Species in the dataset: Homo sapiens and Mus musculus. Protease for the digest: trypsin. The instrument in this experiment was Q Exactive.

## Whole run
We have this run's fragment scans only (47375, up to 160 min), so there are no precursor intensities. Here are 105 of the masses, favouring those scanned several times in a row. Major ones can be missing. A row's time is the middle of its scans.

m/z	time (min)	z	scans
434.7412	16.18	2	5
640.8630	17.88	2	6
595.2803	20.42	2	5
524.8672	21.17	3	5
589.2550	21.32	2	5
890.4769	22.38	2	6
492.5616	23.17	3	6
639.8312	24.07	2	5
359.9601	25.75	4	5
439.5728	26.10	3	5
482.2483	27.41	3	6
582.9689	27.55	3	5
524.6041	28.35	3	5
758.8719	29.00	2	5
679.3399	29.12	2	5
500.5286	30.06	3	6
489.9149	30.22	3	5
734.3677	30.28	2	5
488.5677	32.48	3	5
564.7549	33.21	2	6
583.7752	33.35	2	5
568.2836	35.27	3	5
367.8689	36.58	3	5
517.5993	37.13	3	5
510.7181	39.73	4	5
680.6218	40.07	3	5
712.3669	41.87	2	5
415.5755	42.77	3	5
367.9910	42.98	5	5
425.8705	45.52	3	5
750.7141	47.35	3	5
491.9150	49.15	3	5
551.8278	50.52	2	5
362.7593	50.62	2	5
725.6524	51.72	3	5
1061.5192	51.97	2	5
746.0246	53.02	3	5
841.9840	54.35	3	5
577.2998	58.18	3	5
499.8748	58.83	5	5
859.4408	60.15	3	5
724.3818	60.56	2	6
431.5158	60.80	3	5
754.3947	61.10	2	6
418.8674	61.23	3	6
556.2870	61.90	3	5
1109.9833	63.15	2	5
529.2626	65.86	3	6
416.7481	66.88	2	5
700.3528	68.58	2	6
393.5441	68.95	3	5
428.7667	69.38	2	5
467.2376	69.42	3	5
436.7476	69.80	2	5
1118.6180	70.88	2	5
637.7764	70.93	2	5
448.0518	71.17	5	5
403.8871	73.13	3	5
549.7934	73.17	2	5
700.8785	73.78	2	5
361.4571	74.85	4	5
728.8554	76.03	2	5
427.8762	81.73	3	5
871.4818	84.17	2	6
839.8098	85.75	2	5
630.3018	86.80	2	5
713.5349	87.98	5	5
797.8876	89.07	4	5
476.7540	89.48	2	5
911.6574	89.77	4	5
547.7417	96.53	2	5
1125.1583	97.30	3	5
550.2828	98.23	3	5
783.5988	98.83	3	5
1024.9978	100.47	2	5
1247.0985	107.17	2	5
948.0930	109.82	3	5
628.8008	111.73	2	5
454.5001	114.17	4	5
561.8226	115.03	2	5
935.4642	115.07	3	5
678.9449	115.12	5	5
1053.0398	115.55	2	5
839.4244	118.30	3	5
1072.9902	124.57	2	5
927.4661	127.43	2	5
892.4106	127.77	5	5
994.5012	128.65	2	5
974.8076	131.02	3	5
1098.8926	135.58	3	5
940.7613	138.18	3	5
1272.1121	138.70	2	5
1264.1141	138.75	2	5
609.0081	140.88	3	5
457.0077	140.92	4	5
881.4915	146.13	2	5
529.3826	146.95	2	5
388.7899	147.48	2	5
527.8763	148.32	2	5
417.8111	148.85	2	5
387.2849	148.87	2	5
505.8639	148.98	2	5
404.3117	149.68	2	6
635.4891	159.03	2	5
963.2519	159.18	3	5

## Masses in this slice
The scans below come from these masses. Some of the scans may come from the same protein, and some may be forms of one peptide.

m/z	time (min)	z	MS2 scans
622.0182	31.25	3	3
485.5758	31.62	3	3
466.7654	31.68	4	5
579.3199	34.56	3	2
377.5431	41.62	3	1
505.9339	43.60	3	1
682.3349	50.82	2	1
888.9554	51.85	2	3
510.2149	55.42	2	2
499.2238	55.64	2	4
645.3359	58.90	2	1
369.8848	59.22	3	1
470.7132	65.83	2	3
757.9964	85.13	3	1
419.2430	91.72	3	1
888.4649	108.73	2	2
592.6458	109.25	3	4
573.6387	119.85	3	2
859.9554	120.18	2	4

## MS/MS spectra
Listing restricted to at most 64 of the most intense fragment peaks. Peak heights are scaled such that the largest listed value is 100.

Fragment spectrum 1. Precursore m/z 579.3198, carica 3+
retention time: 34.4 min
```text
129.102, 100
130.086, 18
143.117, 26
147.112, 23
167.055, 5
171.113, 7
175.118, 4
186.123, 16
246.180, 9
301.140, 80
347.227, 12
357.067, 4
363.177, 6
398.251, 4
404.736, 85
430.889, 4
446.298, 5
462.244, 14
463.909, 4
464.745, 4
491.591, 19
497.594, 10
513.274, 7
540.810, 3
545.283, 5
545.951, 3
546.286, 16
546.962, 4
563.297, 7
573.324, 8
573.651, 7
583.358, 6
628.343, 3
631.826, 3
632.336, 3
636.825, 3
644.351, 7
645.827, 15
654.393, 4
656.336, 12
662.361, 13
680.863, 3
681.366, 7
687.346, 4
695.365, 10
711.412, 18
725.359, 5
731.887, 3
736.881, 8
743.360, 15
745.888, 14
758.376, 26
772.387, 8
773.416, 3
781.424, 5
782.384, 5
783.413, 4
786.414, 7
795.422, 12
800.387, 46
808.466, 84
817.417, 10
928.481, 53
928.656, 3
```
Proposed peptide: AVAREESGKPGAHVTVK
Match confidence: 99%
Annotated peaks: 129.102: y(1)-H2O, 404.736: y(8)²⁺, 808.466: y(8), 928.481: b(9), 800.387: b(8), 143.117: a(2), 147.112: y(1), 130.086: y(1)-NH3, 711.412: y(7), 186.123: internal GK, 645.827: b(13)²⁺, 743.360: b(7), 462.244: internal PGAHV, 745.888: b(15)²⁺, 795.422: b(16)²⁺, 656.336: b(6), 347.227: y(3), 695.365: b(14)²⁺, 246.180: y(2), 736.881: b(15)-H2O²⁺, 772.387: a(8), 171.113: b(2), 513.274: b(10)²⁺, 786.414: b(16)-H2O²⁺, 583.358: y(5), 363.177: b(7)-H2O²⁺, 446.298: y(4), 782.384: b(8)-H2O, 725.359: b(7)-H2O, 464.745: b(9)²⁺, 783.413: y(15)²⁺, 398.251: b(4), 654.393: y(6), 636.825: b(13)-H2O²⁺, 540.810: y(11)²⁺, 628.343: a(6)

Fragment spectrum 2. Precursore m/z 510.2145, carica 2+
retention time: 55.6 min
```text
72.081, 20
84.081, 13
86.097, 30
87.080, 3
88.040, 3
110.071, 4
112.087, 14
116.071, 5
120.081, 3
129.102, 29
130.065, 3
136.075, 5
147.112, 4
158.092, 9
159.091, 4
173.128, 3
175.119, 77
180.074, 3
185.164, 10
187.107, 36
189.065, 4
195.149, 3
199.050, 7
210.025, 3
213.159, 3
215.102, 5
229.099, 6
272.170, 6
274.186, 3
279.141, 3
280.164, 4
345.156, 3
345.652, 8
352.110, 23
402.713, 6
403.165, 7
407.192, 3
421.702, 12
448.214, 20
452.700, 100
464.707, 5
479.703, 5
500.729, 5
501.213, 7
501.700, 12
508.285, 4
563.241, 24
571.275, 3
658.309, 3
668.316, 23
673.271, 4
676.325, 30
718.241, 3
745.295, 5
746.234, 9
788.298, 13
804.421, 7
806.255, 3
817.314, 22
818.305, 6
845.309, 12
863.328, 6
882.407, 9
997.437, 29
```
Proposed peptide: no reliable match

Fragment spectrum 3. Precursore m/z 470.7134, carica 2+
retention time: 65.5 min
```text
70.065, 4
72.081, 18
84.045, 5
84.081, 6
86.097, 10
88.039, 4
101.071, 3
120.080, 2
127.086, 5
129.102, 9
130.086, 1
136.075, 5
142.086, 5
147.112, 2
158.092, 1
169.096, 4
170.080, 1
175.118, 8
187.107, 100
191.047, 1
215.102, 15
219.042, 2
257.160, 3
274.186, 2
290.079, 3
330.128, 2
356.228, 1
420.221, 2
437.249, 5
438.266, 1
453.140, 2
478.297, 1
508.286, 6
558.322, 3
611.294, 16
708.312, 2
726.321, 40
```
Proposed peptide: DVDCAYVR
Match confidence: 99%
Annotated peaks: 187.107: a(2), 726.321: y(6), 72.081: V immonium, 611.294: y(5), 215.102: b(2), 175.118: y(1), 508.286: y(4), 136.075: Y immonium, 437.249: y(3), 88.039: a(1), 290.079: internal DCA, 257.160: y(2)-NH3, 453.140: internal DCAY, 330.128: b(3), 274.186: y(2), 219.042: internal DC, 708.312: y(6)-H2O, 420.221: y(3)-NH3, 191.047: internal DC-CO, 158.092: y(1)-NH3

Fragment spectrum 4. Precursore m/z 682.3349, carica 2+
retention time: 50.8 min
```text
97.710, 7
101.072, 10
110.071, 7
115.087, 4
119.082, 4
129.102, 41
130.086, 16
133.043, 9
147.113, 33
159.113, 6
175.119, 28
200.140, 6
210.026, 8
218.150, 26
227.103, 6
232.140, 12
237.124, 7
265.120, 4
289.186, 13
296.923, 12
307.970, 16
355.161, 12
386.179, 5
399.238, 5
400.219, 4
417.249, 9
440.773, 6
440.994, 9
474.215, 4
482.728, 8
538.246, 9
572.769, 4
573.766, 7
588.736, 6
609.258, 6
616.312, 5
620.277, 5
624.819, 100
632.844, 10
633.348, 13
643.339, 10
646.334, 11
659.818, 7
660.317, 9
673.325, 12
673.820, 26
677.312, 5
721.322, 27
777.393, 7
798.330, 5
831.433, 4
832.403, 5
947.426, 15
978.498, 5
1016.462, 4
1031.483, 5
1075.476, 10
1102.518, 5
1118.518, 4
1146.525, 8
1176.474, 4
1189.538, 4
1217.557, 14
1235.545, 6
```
Proposed peptide: N[Deamidated]NRFSTPEQAAK
Match confidence: 95%
Annotated peaks: 624.819: y(11)²⁺, 129.102: y(1)-H2O, 147.113: y(1), 721.322: b(6), 673.820: precursor-NH3²⁺, 218.150: y(2), 130.086: y(1)-NH3, 947.426: b(8), 1217.557: b(11), 289.186: y(3), 355.161: internal PEQ, 673.325: precursor-H2O²⁺, 1075.476: b(9), 643.339: y(6), 101.072: Q immonium, 417.249: y(4), 538.246: b(9)²⁺, 1146.525: b(10), 573.766: b(10)²⁺, 200.140: y(2)-H2O, 227.103: internal PE, 978.498: y(9), 386.179: b(3), 620.277: b(5), 616.312: y(11)-NH3²⁺, 399.238: y(4)-H2O, 1118.518: a(10), 474.215: b(8)²⁺, 400.219: y(4)-NH3, 831.433: y(8)

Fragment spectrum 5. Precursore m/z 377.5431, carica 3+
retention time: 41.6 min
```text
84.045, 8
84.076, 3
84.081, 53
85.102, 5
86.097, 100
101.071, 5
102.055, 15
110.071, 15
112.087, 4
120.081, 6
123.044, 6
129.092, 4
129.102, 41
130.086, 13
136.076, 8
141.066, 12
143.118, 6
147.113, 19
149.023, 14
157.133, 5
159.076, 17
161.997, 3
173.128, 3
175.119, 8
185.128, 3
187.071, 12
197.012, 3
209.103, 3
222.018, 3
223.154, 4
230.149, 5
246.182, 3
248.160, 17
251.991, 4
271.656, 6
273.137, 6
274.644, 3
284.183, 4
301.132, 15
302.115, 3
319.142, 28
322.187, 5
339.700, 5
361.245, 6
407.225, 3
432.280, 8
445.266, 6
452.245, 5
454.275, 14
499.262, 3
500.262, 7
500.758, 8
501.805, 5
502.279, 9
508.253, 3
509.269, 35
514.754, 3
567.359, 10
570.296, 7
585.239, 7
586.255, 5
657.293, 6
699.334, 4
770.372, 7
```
Proposed peptide: LNRDAEALTK
Match confidence: 99%
Annotated peaks: 86.097: L/I immonium, 84.081: K-NH3 immonium, 129.102: y(1)-H2O, 509.269: y(9)²⁺, 147.113: y(1), 248.160: y(2), 102.055: E immonium, 130.086: y(1)-NH3, 432.280: y(4), 84.045: E-H2O immonium, 500.758: y(9)-NH3²⁺, 770.372: b(7), 570.296: b(5), 500.262: y(9)-H2O²⁺, 361.245: y(3), 452.245: y(8)²⁺, 230.149: y(2)-H2O, 699.334: b(6), 112.087: R-NH3 immonium, 499.262: b(4)

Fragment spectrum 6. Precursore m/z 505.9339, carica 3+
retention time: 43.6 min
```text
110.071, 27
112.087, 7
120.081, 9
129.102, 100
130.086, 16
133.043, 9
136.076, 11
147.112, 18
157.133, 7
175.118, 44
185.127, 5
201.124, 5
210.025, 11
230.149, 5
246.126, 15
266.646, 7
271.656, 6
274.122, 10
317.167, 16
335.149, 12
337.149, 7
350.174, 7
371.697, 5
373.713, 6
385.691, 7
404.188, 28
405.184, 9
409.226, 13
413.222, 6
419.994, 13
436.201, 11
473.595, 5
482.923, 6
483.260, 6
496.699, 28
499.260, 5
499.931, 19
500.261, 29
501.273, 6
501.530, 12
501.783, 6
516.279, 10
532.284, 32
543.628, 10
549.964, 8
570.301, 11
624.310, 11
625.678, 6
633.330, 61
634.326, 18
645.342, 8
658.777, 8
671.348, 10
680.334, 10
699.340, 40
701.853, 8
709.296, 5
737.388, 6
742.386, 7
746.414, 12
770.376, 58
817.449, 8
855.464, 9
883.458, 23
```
Compared with scan 5, this peptide measures about 385.17 Da heavier. Shared peaks include scan 5's b(4), b(5), b(6) and b(7). Moved by the same mass, divided by the ion's charge: that scan's y(1) to 532.284 (y(4) here), y(2) to 633.330 (y(5) here), y(3) to 746.414 (y(6) here), y(4) to 817.449 (y(7) here), y(9)²⁺ to 701.853 (y(12)²⁺ here).
Proposed peptide: LNRDAEALTKNDR
Match confidence: 99%
Annotated peaks: 633.330: y(5), 770.376: b(7), 175.118: y(1), 699.340: b(6), 532.284: y(4), 500.261: precursor-NH3³⁺, 404.188: y(3), 883.458: b(8), 499.931: precursor-H2O³⁺, 317.167: y(5)²⁺, 409.226: y(7)²⁺, 746.414: y(6), 570.301: b(5), 671.348: b(12)²⁺, 855.464: a(8), 817.449: y(7), 701.853: y(12)²⁺, 266.646: y(4)²⁺, 112.087: R-NH3 immonium, 157.133: internal AL-CO, 385.691: b(7)²⁺, 350.174: b(6)²⁺, 742.386: a(7), 373.713: y(6)²⁺, 230.149: internal TK, 185.127: internal AL, 499.260: b(4)

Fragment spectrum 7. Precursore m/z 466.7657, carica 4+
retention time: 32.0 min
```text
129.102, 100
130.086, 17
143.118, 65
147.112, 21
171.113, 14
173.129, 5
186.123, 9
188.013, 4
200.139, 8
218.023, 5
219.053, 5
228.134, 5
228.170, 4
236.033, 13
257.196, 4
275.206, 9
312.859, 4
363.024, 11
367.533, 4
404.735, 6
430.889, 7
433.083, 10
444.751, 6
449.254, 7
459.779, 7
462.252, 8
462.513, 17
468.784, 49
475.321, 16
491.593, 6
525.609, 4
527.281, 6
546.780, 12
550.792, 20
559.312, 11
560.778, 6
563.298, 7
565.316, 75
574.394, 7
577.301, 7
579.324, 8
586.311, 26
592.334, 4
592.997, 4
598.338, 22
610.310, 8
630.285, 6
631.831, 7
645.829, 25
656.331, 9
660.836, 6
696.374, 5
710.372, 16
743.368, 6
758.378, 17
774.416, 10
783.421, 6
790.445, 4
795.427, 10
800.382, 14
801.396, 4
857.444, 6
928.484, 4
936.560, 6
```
Against scan 1, the neutral mass is about 128.10 Da heavier. The peaks in common include that scan's b(2), b(6), b(7), b(8), b(9), b(13)²⁺, b(16)²⁺ and y(1). Shifted by that mass, divided by the ion's charge: scan 1's y(3) to 475.321 (y(4) here), y(4) to 574.394 (y(5) here), y(8) to 936.560 (y(9) here), y(8)²⁺ to 468.784 (y(9)²⁺ here).
Proposed peptide: AVAREESGKPGAHVTVKK
Match confidence: 99%
Annotated peaks: 129.102: y(1)-H2O, 565.316: y(16)³⁺, 143.118: a(2), 468.784: y(9)²⁺, 645.829: b(13)²⁺, 598.338: y(17)³⁺, 147.112: y(1), 462.513: precursor-NH3⁴⁺, 130.086: y(1)-NH3, 475.321: y(4), 800.382: b(8), 171.113: b(2), 795.427: b(16)²⁺, 275.206: y(2), 186.123: internal GK, 656.331: b(6), 577.301: b(12)²⁺, 574.394: y(5), 430.889: b(13)³⁺, 459.779: y(9)-H2O²⁺, 936.560: y(9), 743.368: b(7), 228.170: internal VK, 257.196: y(2)-H2O, 312.859: y(9)³⁺, 928.484: b(9)

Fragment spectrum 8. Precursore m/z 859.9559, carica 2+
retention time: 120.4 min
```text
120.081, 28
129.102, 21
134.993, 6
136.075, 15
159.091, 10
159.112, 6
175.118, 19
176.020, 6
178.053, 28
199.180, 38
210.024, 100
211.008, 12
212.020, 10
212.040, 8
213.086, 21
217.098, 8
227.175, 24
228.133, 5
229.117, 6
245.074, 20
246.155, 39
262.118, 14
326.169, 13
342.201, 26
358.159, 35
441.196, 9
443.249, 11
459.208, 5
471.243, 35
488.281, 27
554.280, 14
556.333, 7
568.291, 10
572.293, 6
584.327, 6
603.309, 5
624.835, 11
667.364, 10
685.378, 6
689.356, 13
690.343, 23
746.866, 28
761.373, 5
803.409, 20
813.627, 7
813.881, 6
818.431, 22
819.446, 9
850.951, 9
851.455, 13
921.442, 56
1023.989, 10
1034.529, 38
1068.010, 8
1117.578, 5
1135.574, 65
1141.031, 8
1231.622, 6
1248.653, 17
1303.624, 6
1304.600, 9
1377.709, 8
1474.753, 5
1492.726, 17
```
Proposed peptide: ILDELTLCKSDLEAR
Match confidence: 99%
Annotated peaks: 1135.574: y(10), 921.442: y(8), 246.155: y(2), 1034.529: y(9), 199.180: a(2), 471.243: b(4), 358.159: internal LDE, 746.866: y(13)²⁺, 488.281: y(4), 342.201: b(3), 227.175: b(2), 690.343: y(6), 818.431: y(7), 803.409: y(14)²⁺, 245.074: internal DE, 175.118: y(1), 1248.653: y(11), 1492.726: y(13), 689.356: y(12)²⁺, 851.455: precursor-H2O²⁺ isotope, 624.835: y(11)²⁺, 443.249: a(4), 568.291: y(10)²⁺, 667.364: b(6)-H2O, 850.951: precursor-H2O²⁺, 217.098: internal LC, 1377.709: y(12), 556.333: a(5), 584.327: b(5), 685.378: b(6), 229.117: internal LD, 1231.622: b(11), 459.208: internal DELT, 603.309: y(5)

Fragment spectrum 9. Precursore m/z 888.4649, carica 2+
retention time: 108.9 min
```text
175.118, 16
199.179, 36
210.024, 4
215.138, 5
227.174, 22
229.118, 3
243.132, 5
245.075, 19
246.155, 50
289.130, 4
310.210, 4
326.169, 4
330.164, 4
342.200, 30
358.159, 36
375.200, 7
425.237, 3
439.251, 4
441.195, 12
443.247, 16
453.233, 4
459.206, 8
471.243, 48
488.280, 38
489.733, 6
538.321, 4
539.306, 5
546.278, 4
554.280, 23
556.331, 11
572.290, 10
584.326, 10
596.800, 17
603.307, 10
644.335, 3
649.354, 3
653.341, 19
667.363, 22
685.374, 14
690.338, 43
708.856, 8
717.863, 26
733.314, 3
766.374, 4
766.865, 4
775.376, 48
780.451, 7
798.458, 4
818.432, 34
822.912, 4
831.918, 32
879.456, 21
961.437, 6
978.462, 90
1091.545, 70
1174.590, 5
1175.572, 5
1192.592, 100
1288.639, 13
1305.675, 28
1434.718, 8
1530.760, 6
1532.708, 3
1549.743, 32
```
Compared with scan 8, the neutral mass is about 57.02 Da heavier. The peaks in common include that scan's b(5), b(6), y(1), y(2), y(4), y(5), y(6) and y(7). Shifted by that mass, divided by the ion's charge: scan 8's b(11) to 1288.639, y(8) to 978.462, y(9) to 1091.545, y(10) to 1192.592, y(10)²⁺ to 596.800.
Proposed peptide: ILDELTLC[Carbamidomethyl]KSDLEAR
Match confidence: 99%
Annotated peaks: 1192.592: y(10), 978.462: y(8), 1091.545: y(9), 246.155: y(2), 775.376: y(13)²⁺, 471.243: b(4), 690.338: y(6), 488.280: y(4), 199.179: a(2), 358.159: internal LDE, 818.432: y(7), 1549.743: y(13), 831.918: y(14)²⁺, 342.200: b(3), 1305.675: y(11), 717.863: y(12)²⁺, 667.363: b(6)-H2O, 227.174: b(2), 879.456: precursor-H2O²⁺, 245.075: internal DE, 653.341: y(11)²⁺, 596.800: y(10)²⁺, 443.247: a(4), 175.118: y(1), 685.374: b(6), 1288.639: b(11), 556.331: a(5), 603.307: y(5), 584.326: b(5), 708.856: y(12)-H2O²⁺, 459.206: internal DELT, 1434.718: y(12), 780.451: b(7)-H2O, 375.200: y(3), 1530.760: b(13), 961.437: y(8)-NH3, 489.733: y(8)²⁺, 215.138: internal LT, 1174.590: y(10)-H2O, 1175.572: y(10)-NH3, 243.132: internal EL, 766.374: y(13)-H2O²⁺, 766.865: y(13)-NH3²⁺, 822.912: y(14)-H2O²⁺, 289.130: internal C[Carbamidomethyl]K, 453.233: b(4)-H2O, 798.458: b(7), 546.278: y(9)²⁺, 644.335: y(11)-H2O²⁺, 1532.708: y(13)-NH3, 229.118: internal LD

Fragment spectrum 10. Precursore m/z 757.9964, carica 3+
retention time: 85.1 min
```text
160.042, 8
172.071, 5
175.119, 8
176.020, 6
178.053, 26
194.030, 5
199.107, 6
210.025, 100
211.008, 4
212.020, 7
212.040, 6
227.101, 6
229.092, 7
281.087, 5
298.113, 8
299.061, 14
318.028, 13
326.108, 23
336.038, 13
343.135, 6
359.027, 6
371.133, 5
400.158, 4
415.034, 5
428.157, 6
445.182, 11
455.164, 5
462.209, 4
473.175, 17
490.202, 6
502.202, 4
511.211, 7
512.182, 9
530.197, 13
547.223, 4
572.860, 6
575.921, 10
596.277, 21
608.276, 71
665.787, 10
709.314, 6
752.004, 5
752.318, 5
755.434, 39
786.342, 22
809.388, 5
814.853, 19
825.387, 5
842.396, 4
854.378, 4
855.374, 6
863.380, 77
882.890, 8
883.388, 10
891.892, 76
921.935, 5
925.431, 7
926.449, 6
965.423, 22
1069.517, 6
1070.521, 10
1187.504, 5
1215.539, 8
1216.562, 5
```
Proposed peptide: GGGGNFGPGPGSN[Deamidated]FRGGSDGYGSGR
Match confidence: 99%
Annotated peaks: 863.380: y(18)²⁺, 891.892: y(19)²⁺, 608.276: y(12)²⁺, 326.108: b(5)-NH3, 965.423: y(20)²⁺, 786.342: y(16)²⁺, 596.277: y(6), 814.853: y(17)²⁺, 473.175: b(6)-NH3, 530.197: b(7)-NH3, 665.787: y(13)²⁺, 883.388: y(19)-H2O²⁺ isotope, 175.119: y(1), 882.890: y(19)-H2O²⁺, 1215.539: y(12), 229.092: b(4), 511.211: internal PGPGSN[Deamidated], 490.202: b(6), 855.374: b(11), 343.135: b(5), 709.314: b(16)²⁺, 752.318: precursor-NH3³⁺, 172.071: b(3), 462.209: a(6), 854.378: y(18)-H2O²⁺, 547.223: b(7)

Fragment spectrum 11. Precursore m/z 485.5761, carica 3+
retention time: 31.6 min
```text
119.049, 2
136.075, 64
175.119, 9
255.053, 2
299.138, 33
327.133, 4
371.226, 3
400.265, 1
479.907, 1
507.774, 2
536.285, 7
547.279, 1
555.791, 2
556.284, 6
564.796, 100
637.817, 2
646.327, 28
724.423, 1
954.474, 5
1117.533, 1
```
Proposed peptide: YYGGGSEGGRAPKR
Match confidence: 99%
Annotated peaks: 564.796: y(12)²⁺, 136.075: Y immonium, 299.138: a(2), 646.327: y(13)²⁺, 175.119: y(1), 536.285: y(11)²⁺, 556.284: y(12)-NH3²⁺, 327.133: b(2), 371.226: y(7)²⁺, 507.774: y(10)²⁺, 555.791: y(12)-H2O²⁺, 637.817: y(13)-NH3²⁺, 724.423: y(7)-NH3, 400.265: y(3)

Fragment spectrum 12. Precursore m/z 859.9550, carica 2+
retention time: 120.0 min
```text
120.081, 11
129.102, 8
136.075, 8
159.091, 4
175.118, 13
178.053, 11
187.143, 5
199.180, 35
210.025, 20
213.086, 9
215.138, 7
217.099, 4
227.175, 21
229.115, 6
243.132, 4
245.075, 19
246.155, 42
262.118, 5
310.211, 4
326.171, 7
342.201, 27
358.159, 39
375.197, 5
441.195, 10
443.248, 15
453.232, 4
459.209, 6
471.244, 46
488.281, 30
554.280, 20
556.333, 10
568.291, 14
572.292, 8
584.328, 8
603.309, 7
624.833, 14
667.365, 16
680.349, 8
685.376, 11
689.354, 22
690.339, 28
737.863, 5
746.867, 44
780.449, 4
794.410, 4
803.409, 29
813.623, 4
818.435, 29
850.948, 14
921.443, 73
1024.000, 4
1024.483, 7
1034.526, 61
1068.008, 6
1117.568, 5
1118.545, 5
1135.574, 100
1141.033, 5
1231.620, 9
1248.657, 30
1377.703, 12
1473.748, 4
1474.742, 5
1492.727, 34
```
Same precursor as scan 8 and at about the same time. The peaks in common include scan 8's y(10)²⁺, y(11), y(11)²⁺, y(12), y(12)²⁺, y(13), y(13)²⁺ and y(14)²⁺.
Proposed peptide: ILDELTLCKSDLEAR
Match confidence: 99%
Annotated peaks: 1135.574: y(10), 921.443: y(8), 1034.526: y(9), 471.244: b(4), 746.867: y(13)²⁺, 246.155: y(2), 358.159: internal LDE, 199.180: a(2), 1492.727: y(13), 488.281: y(4), 1248.657: y(11), 803.409: y(14)²⁺, 818.435: y(7), 690.339: y(6), 342.201: b(3), 689.354: y(12)²⁺, 227.175: b(2), 245.075: internal DE, 667.365: b(6)-H2O, 443.248: a(4), 624.833: y(11)²⁺, 568.291: y(10)²⁺, 850.948: precursor-H2O²⁺, 175.118: y(1), 1377.703: y(12), 685.376: b(6), 556.333: a(5), 1231.620: b(11), 584.328: b(5), 680.349: y(12)-H2O²⁺, 603.309: y(5), 215.138: internal LT, 229.115: internal LD, 459.209: internal DELT, 375.197: y(3), 1118.545: y(10)-NH3, 187.143: internal LT-CO, 1117.568: y(10)-H2O, 737.863: y(13)-H2O²⁺, 1474.742: b(13) isotope, 780.449: b(7)-H2O, 1473.748: b(13), 217.099: internal LC, 243.132: internal EL, 794.410: y(14)-H2O²⁺, 453.232: b(4)-H2O

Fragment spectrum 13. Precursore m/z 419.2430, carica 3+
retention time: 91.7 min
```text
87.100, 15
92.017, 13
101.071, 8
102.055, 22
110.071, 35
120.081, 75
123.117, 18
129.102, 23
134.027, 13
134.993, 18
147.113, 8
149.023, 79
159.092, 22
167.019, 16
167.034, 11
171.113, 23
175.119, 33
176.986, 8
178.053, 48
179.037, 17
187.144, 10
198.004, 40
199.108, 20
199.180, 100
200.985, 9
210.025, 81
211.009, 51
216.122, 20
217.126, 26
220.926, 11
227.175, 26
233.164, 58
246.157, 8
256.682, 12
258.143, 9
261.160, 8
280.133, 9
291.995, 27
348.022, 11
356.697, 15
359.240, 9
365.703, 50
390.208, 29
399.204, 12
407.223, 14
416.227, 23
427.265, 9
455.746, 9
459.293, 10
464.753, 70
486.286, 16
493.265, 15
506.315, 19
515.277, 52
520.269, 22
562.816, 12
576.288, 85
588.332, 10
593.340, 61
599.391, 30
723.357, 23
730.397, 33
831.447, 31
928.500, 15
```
Proposed peptide: LLTPTHSFLAR
Match confidence: 99%
Annotated peaks: 199.180: a(2), 120.081: F immonium, 464.753: y(8)²⁺, 593.340: y(5), 233.164: internal FL-CO, 515.277: y(9)²⁺, 365.703: y(6)²⁺, 110.071: H immonium, 730.397: y(6), 175.119: y(1), 831.447: y(7), 227.175: b(2), 171.113: internal TP-CO, 416.227: y(7)²⁺, 199.108: internal TP, 356.697: y(6)-H2O²⁺, 928.500: y(8), 407.223: y(7)-H2O²⁺, 562.816: y(10)-H2O²⁺, 359.240: y(3), 455.746: y(8)-H2O²⁺, 261.160: internal FL, 246.157: y(2)

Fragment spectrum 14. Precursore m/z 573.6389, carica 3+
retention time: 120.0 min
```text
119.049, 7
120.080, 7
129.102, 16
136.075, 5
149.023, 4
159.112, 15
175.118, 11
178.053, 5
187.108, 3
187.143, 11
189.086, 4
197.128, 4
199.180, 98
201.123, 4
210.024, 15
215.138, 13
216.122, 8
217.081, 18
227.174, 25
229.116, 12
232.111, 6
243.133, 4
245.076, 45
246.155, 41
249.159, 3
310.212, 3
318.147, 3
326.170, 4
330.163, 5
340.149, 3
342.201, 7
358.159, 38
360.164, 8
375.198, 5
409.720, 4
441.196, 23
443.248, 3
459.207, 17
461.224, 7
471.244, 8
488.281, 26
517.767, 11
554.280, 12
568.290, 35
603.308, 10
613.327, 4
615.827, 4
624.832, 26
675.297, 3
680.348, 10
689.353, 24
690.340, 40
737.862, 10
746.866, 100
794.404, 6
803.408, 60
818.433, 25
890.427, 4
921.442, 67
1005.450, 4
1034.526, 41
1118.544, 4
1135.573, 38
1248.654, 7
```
The same neutral mass as scan 12, in a different charge state and at about the same time. Shared peaks include that scan's y(9), y(10), y(10)²⁺, y(11), y(11)²⁺, y(12)²⁺, y(13)²⁺ and y(14)²⁺.
Proposed peptide: ILDELTLCKSDLEAR
Match confidence: 99%
Annotated peaks: 746.866: y(13)²⁺, 199.180: a(2), 921.442: y(8), 803.408: y(14)²⁺, 245.076: internal DE, 246.155: y(2), 1034.526: y(9), 690.340: y(6), 358.159: internal LDE, 1135.573: y(10), 568.290: y(10)²⁺, 488.281: y(4), 624.832: y(11)²⁺, 227.174: b(2), 818.433: y(7), 689.353: y(12)²⁺, 217.081: internal DE-CO, 459.207: internal DELT, 215.138: internal LT, 229.116: internal LD, 517.767: y(9)²⁺, 187.143: internal LT-CO, 175.118: y(1), 603.308: y(5), 737.862: y(13)-H2O²⁺, 680.348: y(12)-H2O²⁺, 471.244: b(4), 342.201: b(3), 461.224: y(8)²⁺, 1248.654: y(11), 232.111: internal CK, 794.404: y(14)-H2O²⁺, 375.198: y(3), 197.128: internal LT-H2O, 1118.544: y(10)-NH3, 409.720: y(7)²⁺, 243.133: internal EL, 201.123: internal LD-CO, 615.827: y(11)-H2O²⁺, 443.248: a(4), 318.147: internal TLC, 340.149: internal LDE-H2O

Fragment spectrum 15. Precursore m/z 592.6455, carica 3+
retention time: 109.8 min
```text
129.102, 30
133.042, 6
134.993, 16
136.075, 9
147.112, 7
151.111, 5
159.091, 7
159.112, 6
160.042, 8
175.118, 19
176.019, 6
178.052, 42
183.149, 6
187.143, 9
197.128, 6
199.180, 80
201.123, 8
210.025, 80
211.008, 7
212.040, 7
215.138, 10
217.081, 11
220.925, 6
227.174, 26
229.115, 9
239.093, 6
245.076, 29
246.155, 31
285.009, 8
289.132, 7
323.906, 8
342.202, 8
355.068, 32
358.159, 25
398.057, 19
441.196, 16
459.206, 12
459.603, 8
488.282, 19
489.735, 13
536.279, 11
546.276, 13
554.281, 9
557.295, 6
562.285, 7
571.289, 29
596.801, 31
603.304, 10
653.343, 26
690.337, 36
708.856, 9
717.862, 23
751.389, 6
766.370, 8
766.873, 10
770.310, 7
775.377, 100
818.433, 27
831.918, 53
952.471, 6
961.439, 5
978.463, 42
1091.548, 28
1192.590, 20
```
The same neutral mass as scan 9, in a different charge state. The peaks in common include that scan's y(9), y(9)²⁺, y(10), y(10)²⁺, y(11)²⁺, y(12)²⁺, y(13)²⁺ and y(14)²⁺.
Proposed peptide: ILDELTLC[Carbamidomethyl]KSDLEAR
Match confidence: 99%
Annotated peaks: 775.377: y(13)²⁺, 199.180: a(2), 831.918: y(14)²⁺, 978.463: y(8), 690.337: y(6), 246.155: y(2), 596.801: y(10)²⁺, 245.076: internal DE, 1091.548: y(9), 818.433: y(7), 227.174: b(2), 653.343: y(11)²⁺, 358.159: internal LDE, 717.862: y(12)²⁺, 1192.590: y(10), 175.118: y(1), 488.282: y(4), 489.735: y(8)²⁺, 546.276: y(9)²⁺, 459.206: internal DELT, 217.081: internal DE-CO, 603.304: y(5), 766.873: y(13)-H2O²⁺ isotope, 215.138: internal LT, 187.143: internal LT-CO, 229.115: internal LD, 708.856: y(12)-H2O²⁺, 766.370: y(13)-H2O²⁺, 342.202: b(3), 201.123: internal LD-CO, 289.132: internal C[Carbamidomethyl]K, 197.128: internal LT-H2O, 133.042: C(cam) immonium, 961.439: y(8)-NH3

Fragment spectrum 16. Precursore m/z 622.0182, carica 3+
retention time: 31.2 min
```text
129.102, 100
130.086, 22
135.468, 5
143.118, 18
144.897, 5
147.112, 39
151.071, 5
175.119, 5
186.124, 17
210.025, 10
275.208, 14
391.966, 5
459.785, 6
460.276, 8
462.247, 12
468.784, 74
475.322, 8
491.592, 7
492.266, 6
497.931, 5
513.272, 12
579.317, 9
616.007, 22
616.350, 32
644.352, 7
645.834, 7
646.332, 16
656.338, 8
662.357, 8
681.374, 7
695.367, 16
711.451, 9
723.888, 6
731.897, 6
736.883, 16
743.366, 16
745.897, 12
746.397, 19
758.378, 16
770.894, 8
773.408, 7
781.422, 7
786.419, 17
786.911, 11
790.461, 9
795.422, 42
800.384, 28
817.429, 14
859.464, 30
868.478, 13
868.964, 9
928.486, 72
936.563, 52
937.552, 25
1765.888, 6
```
The same neutral mass as scan 7, at another charge. Recurring here: scan 7's b(9), b(13)²⁺, b(16)²⁺, y(1), y(2), y(4), y(9) and y(9)²⁺.
Proposed peptide: AVAREESGKPGAHVTVKK
Match confidence: 99%
Annotated peaks: 129.102: y(1)-H2O, 468.784: y(9)²⁺, 928.486: b(9), 936.563: y(9), 795.422: b(16)²⁺, 147.112: y(1), 616.350: precursor-NH3³⁺, 859.464: b(17)²⁺, 800.384: b(8), 130.086: y(1)-NH3, 616.007: precursor-H2O³⁺, 746.397: b(15)²⁺ isotope, 143.118: a(2), 786.419: b(16)-H2O²⁺, 186.124: internal GK, 695.367: b(14)²⁺, 736.883: b(15)-H2O²⁺, 743.366: b(7), 275.208: y(2), 462.247: internal PGAHV, 513.272: b(10)²⁺, 745.897: b(15)²⁺, 786.911: b(16)-NH3²⁺, 711.451: y(6), 656.338: b(6), 475.322: y(4), 460.276: y(9)-NH3²⁺, 645.834: b(13)²⁺, 459.785: y(9)-H2O²⁺

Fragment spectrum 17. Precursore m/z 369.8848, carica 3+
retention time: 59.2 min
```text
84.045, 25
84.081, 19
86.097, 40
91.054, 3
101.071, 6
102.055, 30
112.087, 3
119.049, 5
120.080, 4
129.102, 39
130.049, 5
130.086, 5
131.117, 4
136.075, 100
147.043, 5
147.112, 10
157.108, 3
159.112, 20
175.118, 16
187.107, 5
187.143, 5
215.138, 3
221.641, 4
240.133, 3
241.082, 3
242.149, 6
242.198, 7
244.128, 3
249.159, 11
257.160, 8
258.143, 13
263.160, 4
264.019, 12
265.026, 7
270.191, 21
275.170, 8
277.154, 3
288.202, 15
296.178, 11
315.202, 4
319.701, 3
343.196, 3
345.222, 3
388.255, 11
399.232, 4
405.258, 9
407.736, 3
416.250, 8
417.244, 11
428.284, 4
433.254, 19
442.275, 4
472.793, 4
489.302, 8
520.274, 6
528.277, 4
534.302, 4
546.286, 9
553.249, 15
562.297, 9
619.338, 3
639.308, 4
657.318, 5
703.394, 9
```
Proposed peptide: YLKDVTLQK
Match confidence: 99%
Annotated peaks: 136.075: Y immonium, 86.097: L/I immonium, 129.102: y(1)-H2O, 84.045: Q-NH3 immonium, 84.081: K-NH3 immonium, 258.143: y(2)-NH3, 388.255: y(3), 249.159: a(2), 417.244: b(7)²⁺, 147.112: y(1), 703.394: y(6), 489.302: y(4), 275.170: y(2), 257.160: y(2)-H2O, 416.250: y(7)²⁺, 520.274: b(4), 101.071: Q immonium, 130.086: y(1)-NH3, 472.793: y(8)²⁺, 343.196: y(6)-H2O²⁺, 277.154: b(2), 407.736: y(7)-NH3²⁺, 619.338: b(5)

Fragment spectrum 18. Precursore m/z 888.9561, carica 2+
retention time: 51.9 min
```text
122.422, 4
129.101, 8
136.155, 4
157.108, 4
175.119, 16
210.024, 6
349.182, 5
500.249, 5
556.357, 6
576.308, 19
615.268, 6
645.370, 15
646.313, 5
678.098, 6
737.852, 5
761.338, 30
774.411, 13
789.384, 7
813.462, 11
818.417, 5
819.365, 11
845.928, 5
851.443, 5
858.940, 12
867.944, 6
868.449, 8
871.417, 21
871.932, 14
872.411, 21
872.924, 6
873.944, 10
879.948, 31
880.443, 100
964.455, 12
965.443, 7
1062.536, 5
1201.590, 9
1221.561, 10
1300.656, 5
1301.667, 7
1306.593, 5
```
Proposed peptide: KALSRQEMQEVQSSR
Match confidence: 99%
Annotated peaks: 880.443: precursor-NH3²⁺, 879.948: precursor-H2O²⁺, 576.308: y(5), 175.119: y(1), 964.455: y(8), 813.462: b(7), 1221.561: y(10), 1201.590: b(10), 789.384: y(13)²⁺, 1301.667: b(11) isotope, 556.357: b(5), 1300.656: b(11), 349.182: y(3), 157.108: y(1)-H2O

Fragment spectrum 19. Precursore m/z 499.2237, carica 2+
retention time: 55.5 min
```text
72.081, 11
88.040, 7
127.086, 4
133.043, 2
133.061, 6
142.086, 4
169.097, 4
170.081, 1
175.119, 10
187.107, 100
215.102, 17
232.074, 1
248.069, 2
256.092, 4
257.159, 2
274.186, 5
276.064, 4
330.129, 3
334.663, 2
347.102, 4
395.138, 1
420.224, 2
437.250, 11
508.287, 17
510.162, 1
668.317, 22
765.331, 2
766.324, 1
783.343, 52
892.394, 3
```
Against scan 3, the neutral mass is about 57.02 Da heavier. Recurring here: that scan's b(2), b(3), y(1), y(2), y(3) and y(4). Moved by the same mass: that scan's y(5) to 668.317, y(6) to 783.343.
Proposed peptide: DVDC[Carbamidomethyl]AYVR
Match confidence: 99%
Annotated peaks: 187.107: a(2), 783.343: y(6), 668.317: y(5), 215.102: b(2), 508.287: y(4), 437.250: y(3), 72.081: V immonium, 175.119: y(1), 88.040: a(1), 274.186: y(2), 347.102: internal DC[Carbamidomethyl]A, 276.064: internal DC[Carbamidomethyl], 330.129: b(3), 133.043: C(cam) immonium, 765.331: y(6)-H2O, 248.069: internal DC[Carbamidomethyl]-CO, 334.663: y(5)²⁺, 420.224: y(3)-NH3, 257.159: y(2)-NH3, 510.162: internal DC[Carbamidomethyl]AY, 766.324: y(6)-NH3, 395.138: internal C[Carbamidomethyl]AY, 232.074: internal C[Carbamidomethyl]A

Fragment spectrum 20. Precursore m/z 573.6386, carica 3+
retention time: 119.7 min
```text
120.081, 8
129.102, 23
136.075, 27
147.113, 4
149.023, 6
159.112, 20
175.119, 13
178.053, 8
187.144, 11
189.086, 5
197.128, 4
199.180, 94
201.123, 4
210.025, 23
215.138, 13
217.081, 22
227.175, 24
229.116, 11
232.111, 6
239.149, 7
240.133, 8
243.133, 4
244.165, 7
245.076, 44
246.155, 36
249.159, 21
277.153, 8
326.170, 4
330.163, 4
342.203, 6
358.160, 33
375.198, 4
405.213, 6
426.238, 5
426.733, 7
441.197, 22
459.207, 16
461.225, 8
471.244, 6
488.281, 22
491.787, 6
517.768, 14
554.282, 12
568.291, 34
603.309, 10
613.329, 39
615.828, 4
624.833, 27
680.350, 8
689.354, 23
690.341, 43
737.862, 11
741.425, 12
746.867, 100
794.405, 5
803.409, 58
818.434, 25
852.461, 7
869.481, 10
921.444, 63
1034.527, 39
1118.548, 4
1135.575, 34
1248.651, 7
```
Same precursor as scan 14 and at about the same time. The peaks in common include that scan's y(9)²⁺, y(10), y(10)²⁺, y(11), y(11)²⁺, y(12)²⁺, y(13)²⁺ and y(14)²⁺.
Proposed peptide: ILDELTLCKSDLEAR
Match confidence: 99%
Annotated peaks: 746.867: y(13)²⁺, 199.180: a(2), 921.444: y(8), 803.409: y(14)²⁺, 245.076: internal DE, 690.341: y(6), 1034.527: y(9), 246.155: y(2), 1135.575: y(10), 568.291: y(10)²⁺, 358.160: internal LDE, 624.833: y(11)²⁺, 818.434: y(7), 227.175: b(2), 689.354: y(12)²⁺, 488.281: y(4), 217.081: internal DE-CO, 459.207: internal DELT, 517.768: y(9)²⁺, 215.138: internal LT, 175.119: y(1), 187.144: internal LT-CO, 737.862: y(13)-H2O²⁺, 229.116: internal LD, 603.309: y(5), 680.350: y(12)-H2O²⁺, 461.225: y(8)²⁺, 1248.651: y(11), 471.244: b(4), 342.203: b(3), 232.111: internal CK, 794.405: y(14)-H2O²⁺, 201.123: internal LD-CO, 1118.548: y(10)-NH3, 375.198: y(3), 615.828: y(11)-H2O²⁺, 243.133: internal EL, 197.128: internal LT-H2O

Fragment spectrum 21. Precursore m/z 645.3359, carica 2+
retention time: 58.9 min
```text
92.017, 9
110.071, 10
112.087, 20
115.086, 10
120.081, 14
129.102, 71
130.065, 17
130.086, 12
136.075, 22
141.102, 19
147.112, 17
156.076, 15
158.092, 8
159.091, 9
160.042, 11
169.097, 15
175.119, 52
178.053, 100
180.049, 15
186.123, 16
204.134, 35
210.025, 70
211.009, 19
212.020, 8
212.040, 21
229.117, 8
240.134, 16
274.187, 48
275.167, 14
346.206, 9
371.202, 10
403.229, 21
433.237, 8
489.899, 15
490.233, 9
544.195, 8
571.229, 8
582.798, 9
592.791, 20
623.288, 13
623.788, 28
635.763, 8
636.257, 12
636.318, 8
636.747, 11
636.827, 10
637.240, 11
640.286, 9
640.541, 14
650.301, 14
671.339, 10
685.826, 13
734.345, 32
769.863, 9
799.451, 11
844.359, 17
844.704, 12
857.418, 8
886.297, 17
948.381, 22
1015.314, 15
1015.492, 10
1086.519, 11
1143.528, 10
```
Proposed peptide: RVDATAGWSAAGK
Match confidence: 90%
Annotated peaks: 129.102: y(1)-H2O, 204.134: y(2), 112.087: R-NH3 immonium, 147.112: y(1), 186.123: y(2)-H2O, 275.167: y(3), 130.086: y(1)-NH3, 1086.519: b(11), 1015.492: b(10), 371.202: b(3), 1143.528: b(12), 636.827: precursor-NH3²⁺, 671.339: b(7), 346.206: y(4), 159.091: W immonium, 636.318: precursor-H2O²⁺, 857.418: b(8), 433.237: y(5)

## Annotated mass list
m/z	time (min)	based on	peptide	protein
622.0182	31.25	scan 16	AVAREESGKPGAHVTVKK	HNRNPA2B1
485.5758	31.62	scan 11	YYGGGSEGGRAPKR	HNRNPL
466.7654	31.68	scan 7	AVAREESGKPGAHVTVKK	HNRNPA2B1
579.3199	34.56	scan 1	AVAREESGKPGAHVTVK	HNRNPA2B1
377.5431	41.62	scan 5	LNRDAEALTK	CPSF1
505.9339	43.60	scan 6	LNRDAEALTKNDR	CPSF1
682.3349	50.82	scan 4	N[Deamidated]NRFSTPEQAAK	HNRNPL
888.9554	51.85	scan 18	KALSRQEMQEVQSSR	HNRNPA2B1
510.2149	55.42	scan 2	unlabelled	-
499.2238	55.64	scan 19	DVDC[Carbamidomethyl]AYVR	-
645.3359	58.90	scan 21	RVDATAGWSAAGK	CPSF1
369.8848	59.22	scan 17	YLKDVTLQK	RPL17
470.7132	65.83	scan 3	DVDCAYVR	-
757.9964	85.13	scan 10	GGGGNFGPGPGSN[Deamidated]FRGGSDGYGSGR	HNRNPA2B1
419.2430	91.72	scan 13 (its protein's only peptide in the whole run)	LLTPTHSFLAR	MAP7 (rests on one peptide)
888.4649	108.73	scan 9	ILDELTLC[Carbamidomethyl]KSDLEAR	-
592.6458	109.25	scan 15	ILDELTLC[Carbamidomethyl]KSDLEAR	-
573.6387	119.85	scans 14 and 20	ILDELTLCKSDLEAR	-
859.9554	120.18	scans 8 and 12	ILDELTLCKSDLEAR	-

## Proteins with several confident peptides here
- Scans 1, 7, 10, 16 and 18: 4 peptides of Heterogeneous nuclear ribonucleoproteins A2/B1 (HNRNPA2B1, P22626, Homo sapiens). These scans cover residues 96-113, 186-200 and 214-238 of its 353 residues.
- Scans 4 and 11: 2 peptides of Heterogeneous nuclear ribonucleoprotein L (HNRNPL, P14866, Homo sapiens). These scans cover residues 47-60 and 482-493 of its 589 residues.
- Scans 5, 6 and 21: 3 peptides of Cleavage and polyadenylation specificity factor subunit 1 (CPSF1, Q10570, Homo sapiens). These scans cover residues 43-55 and 423-435 of its 1443 residues.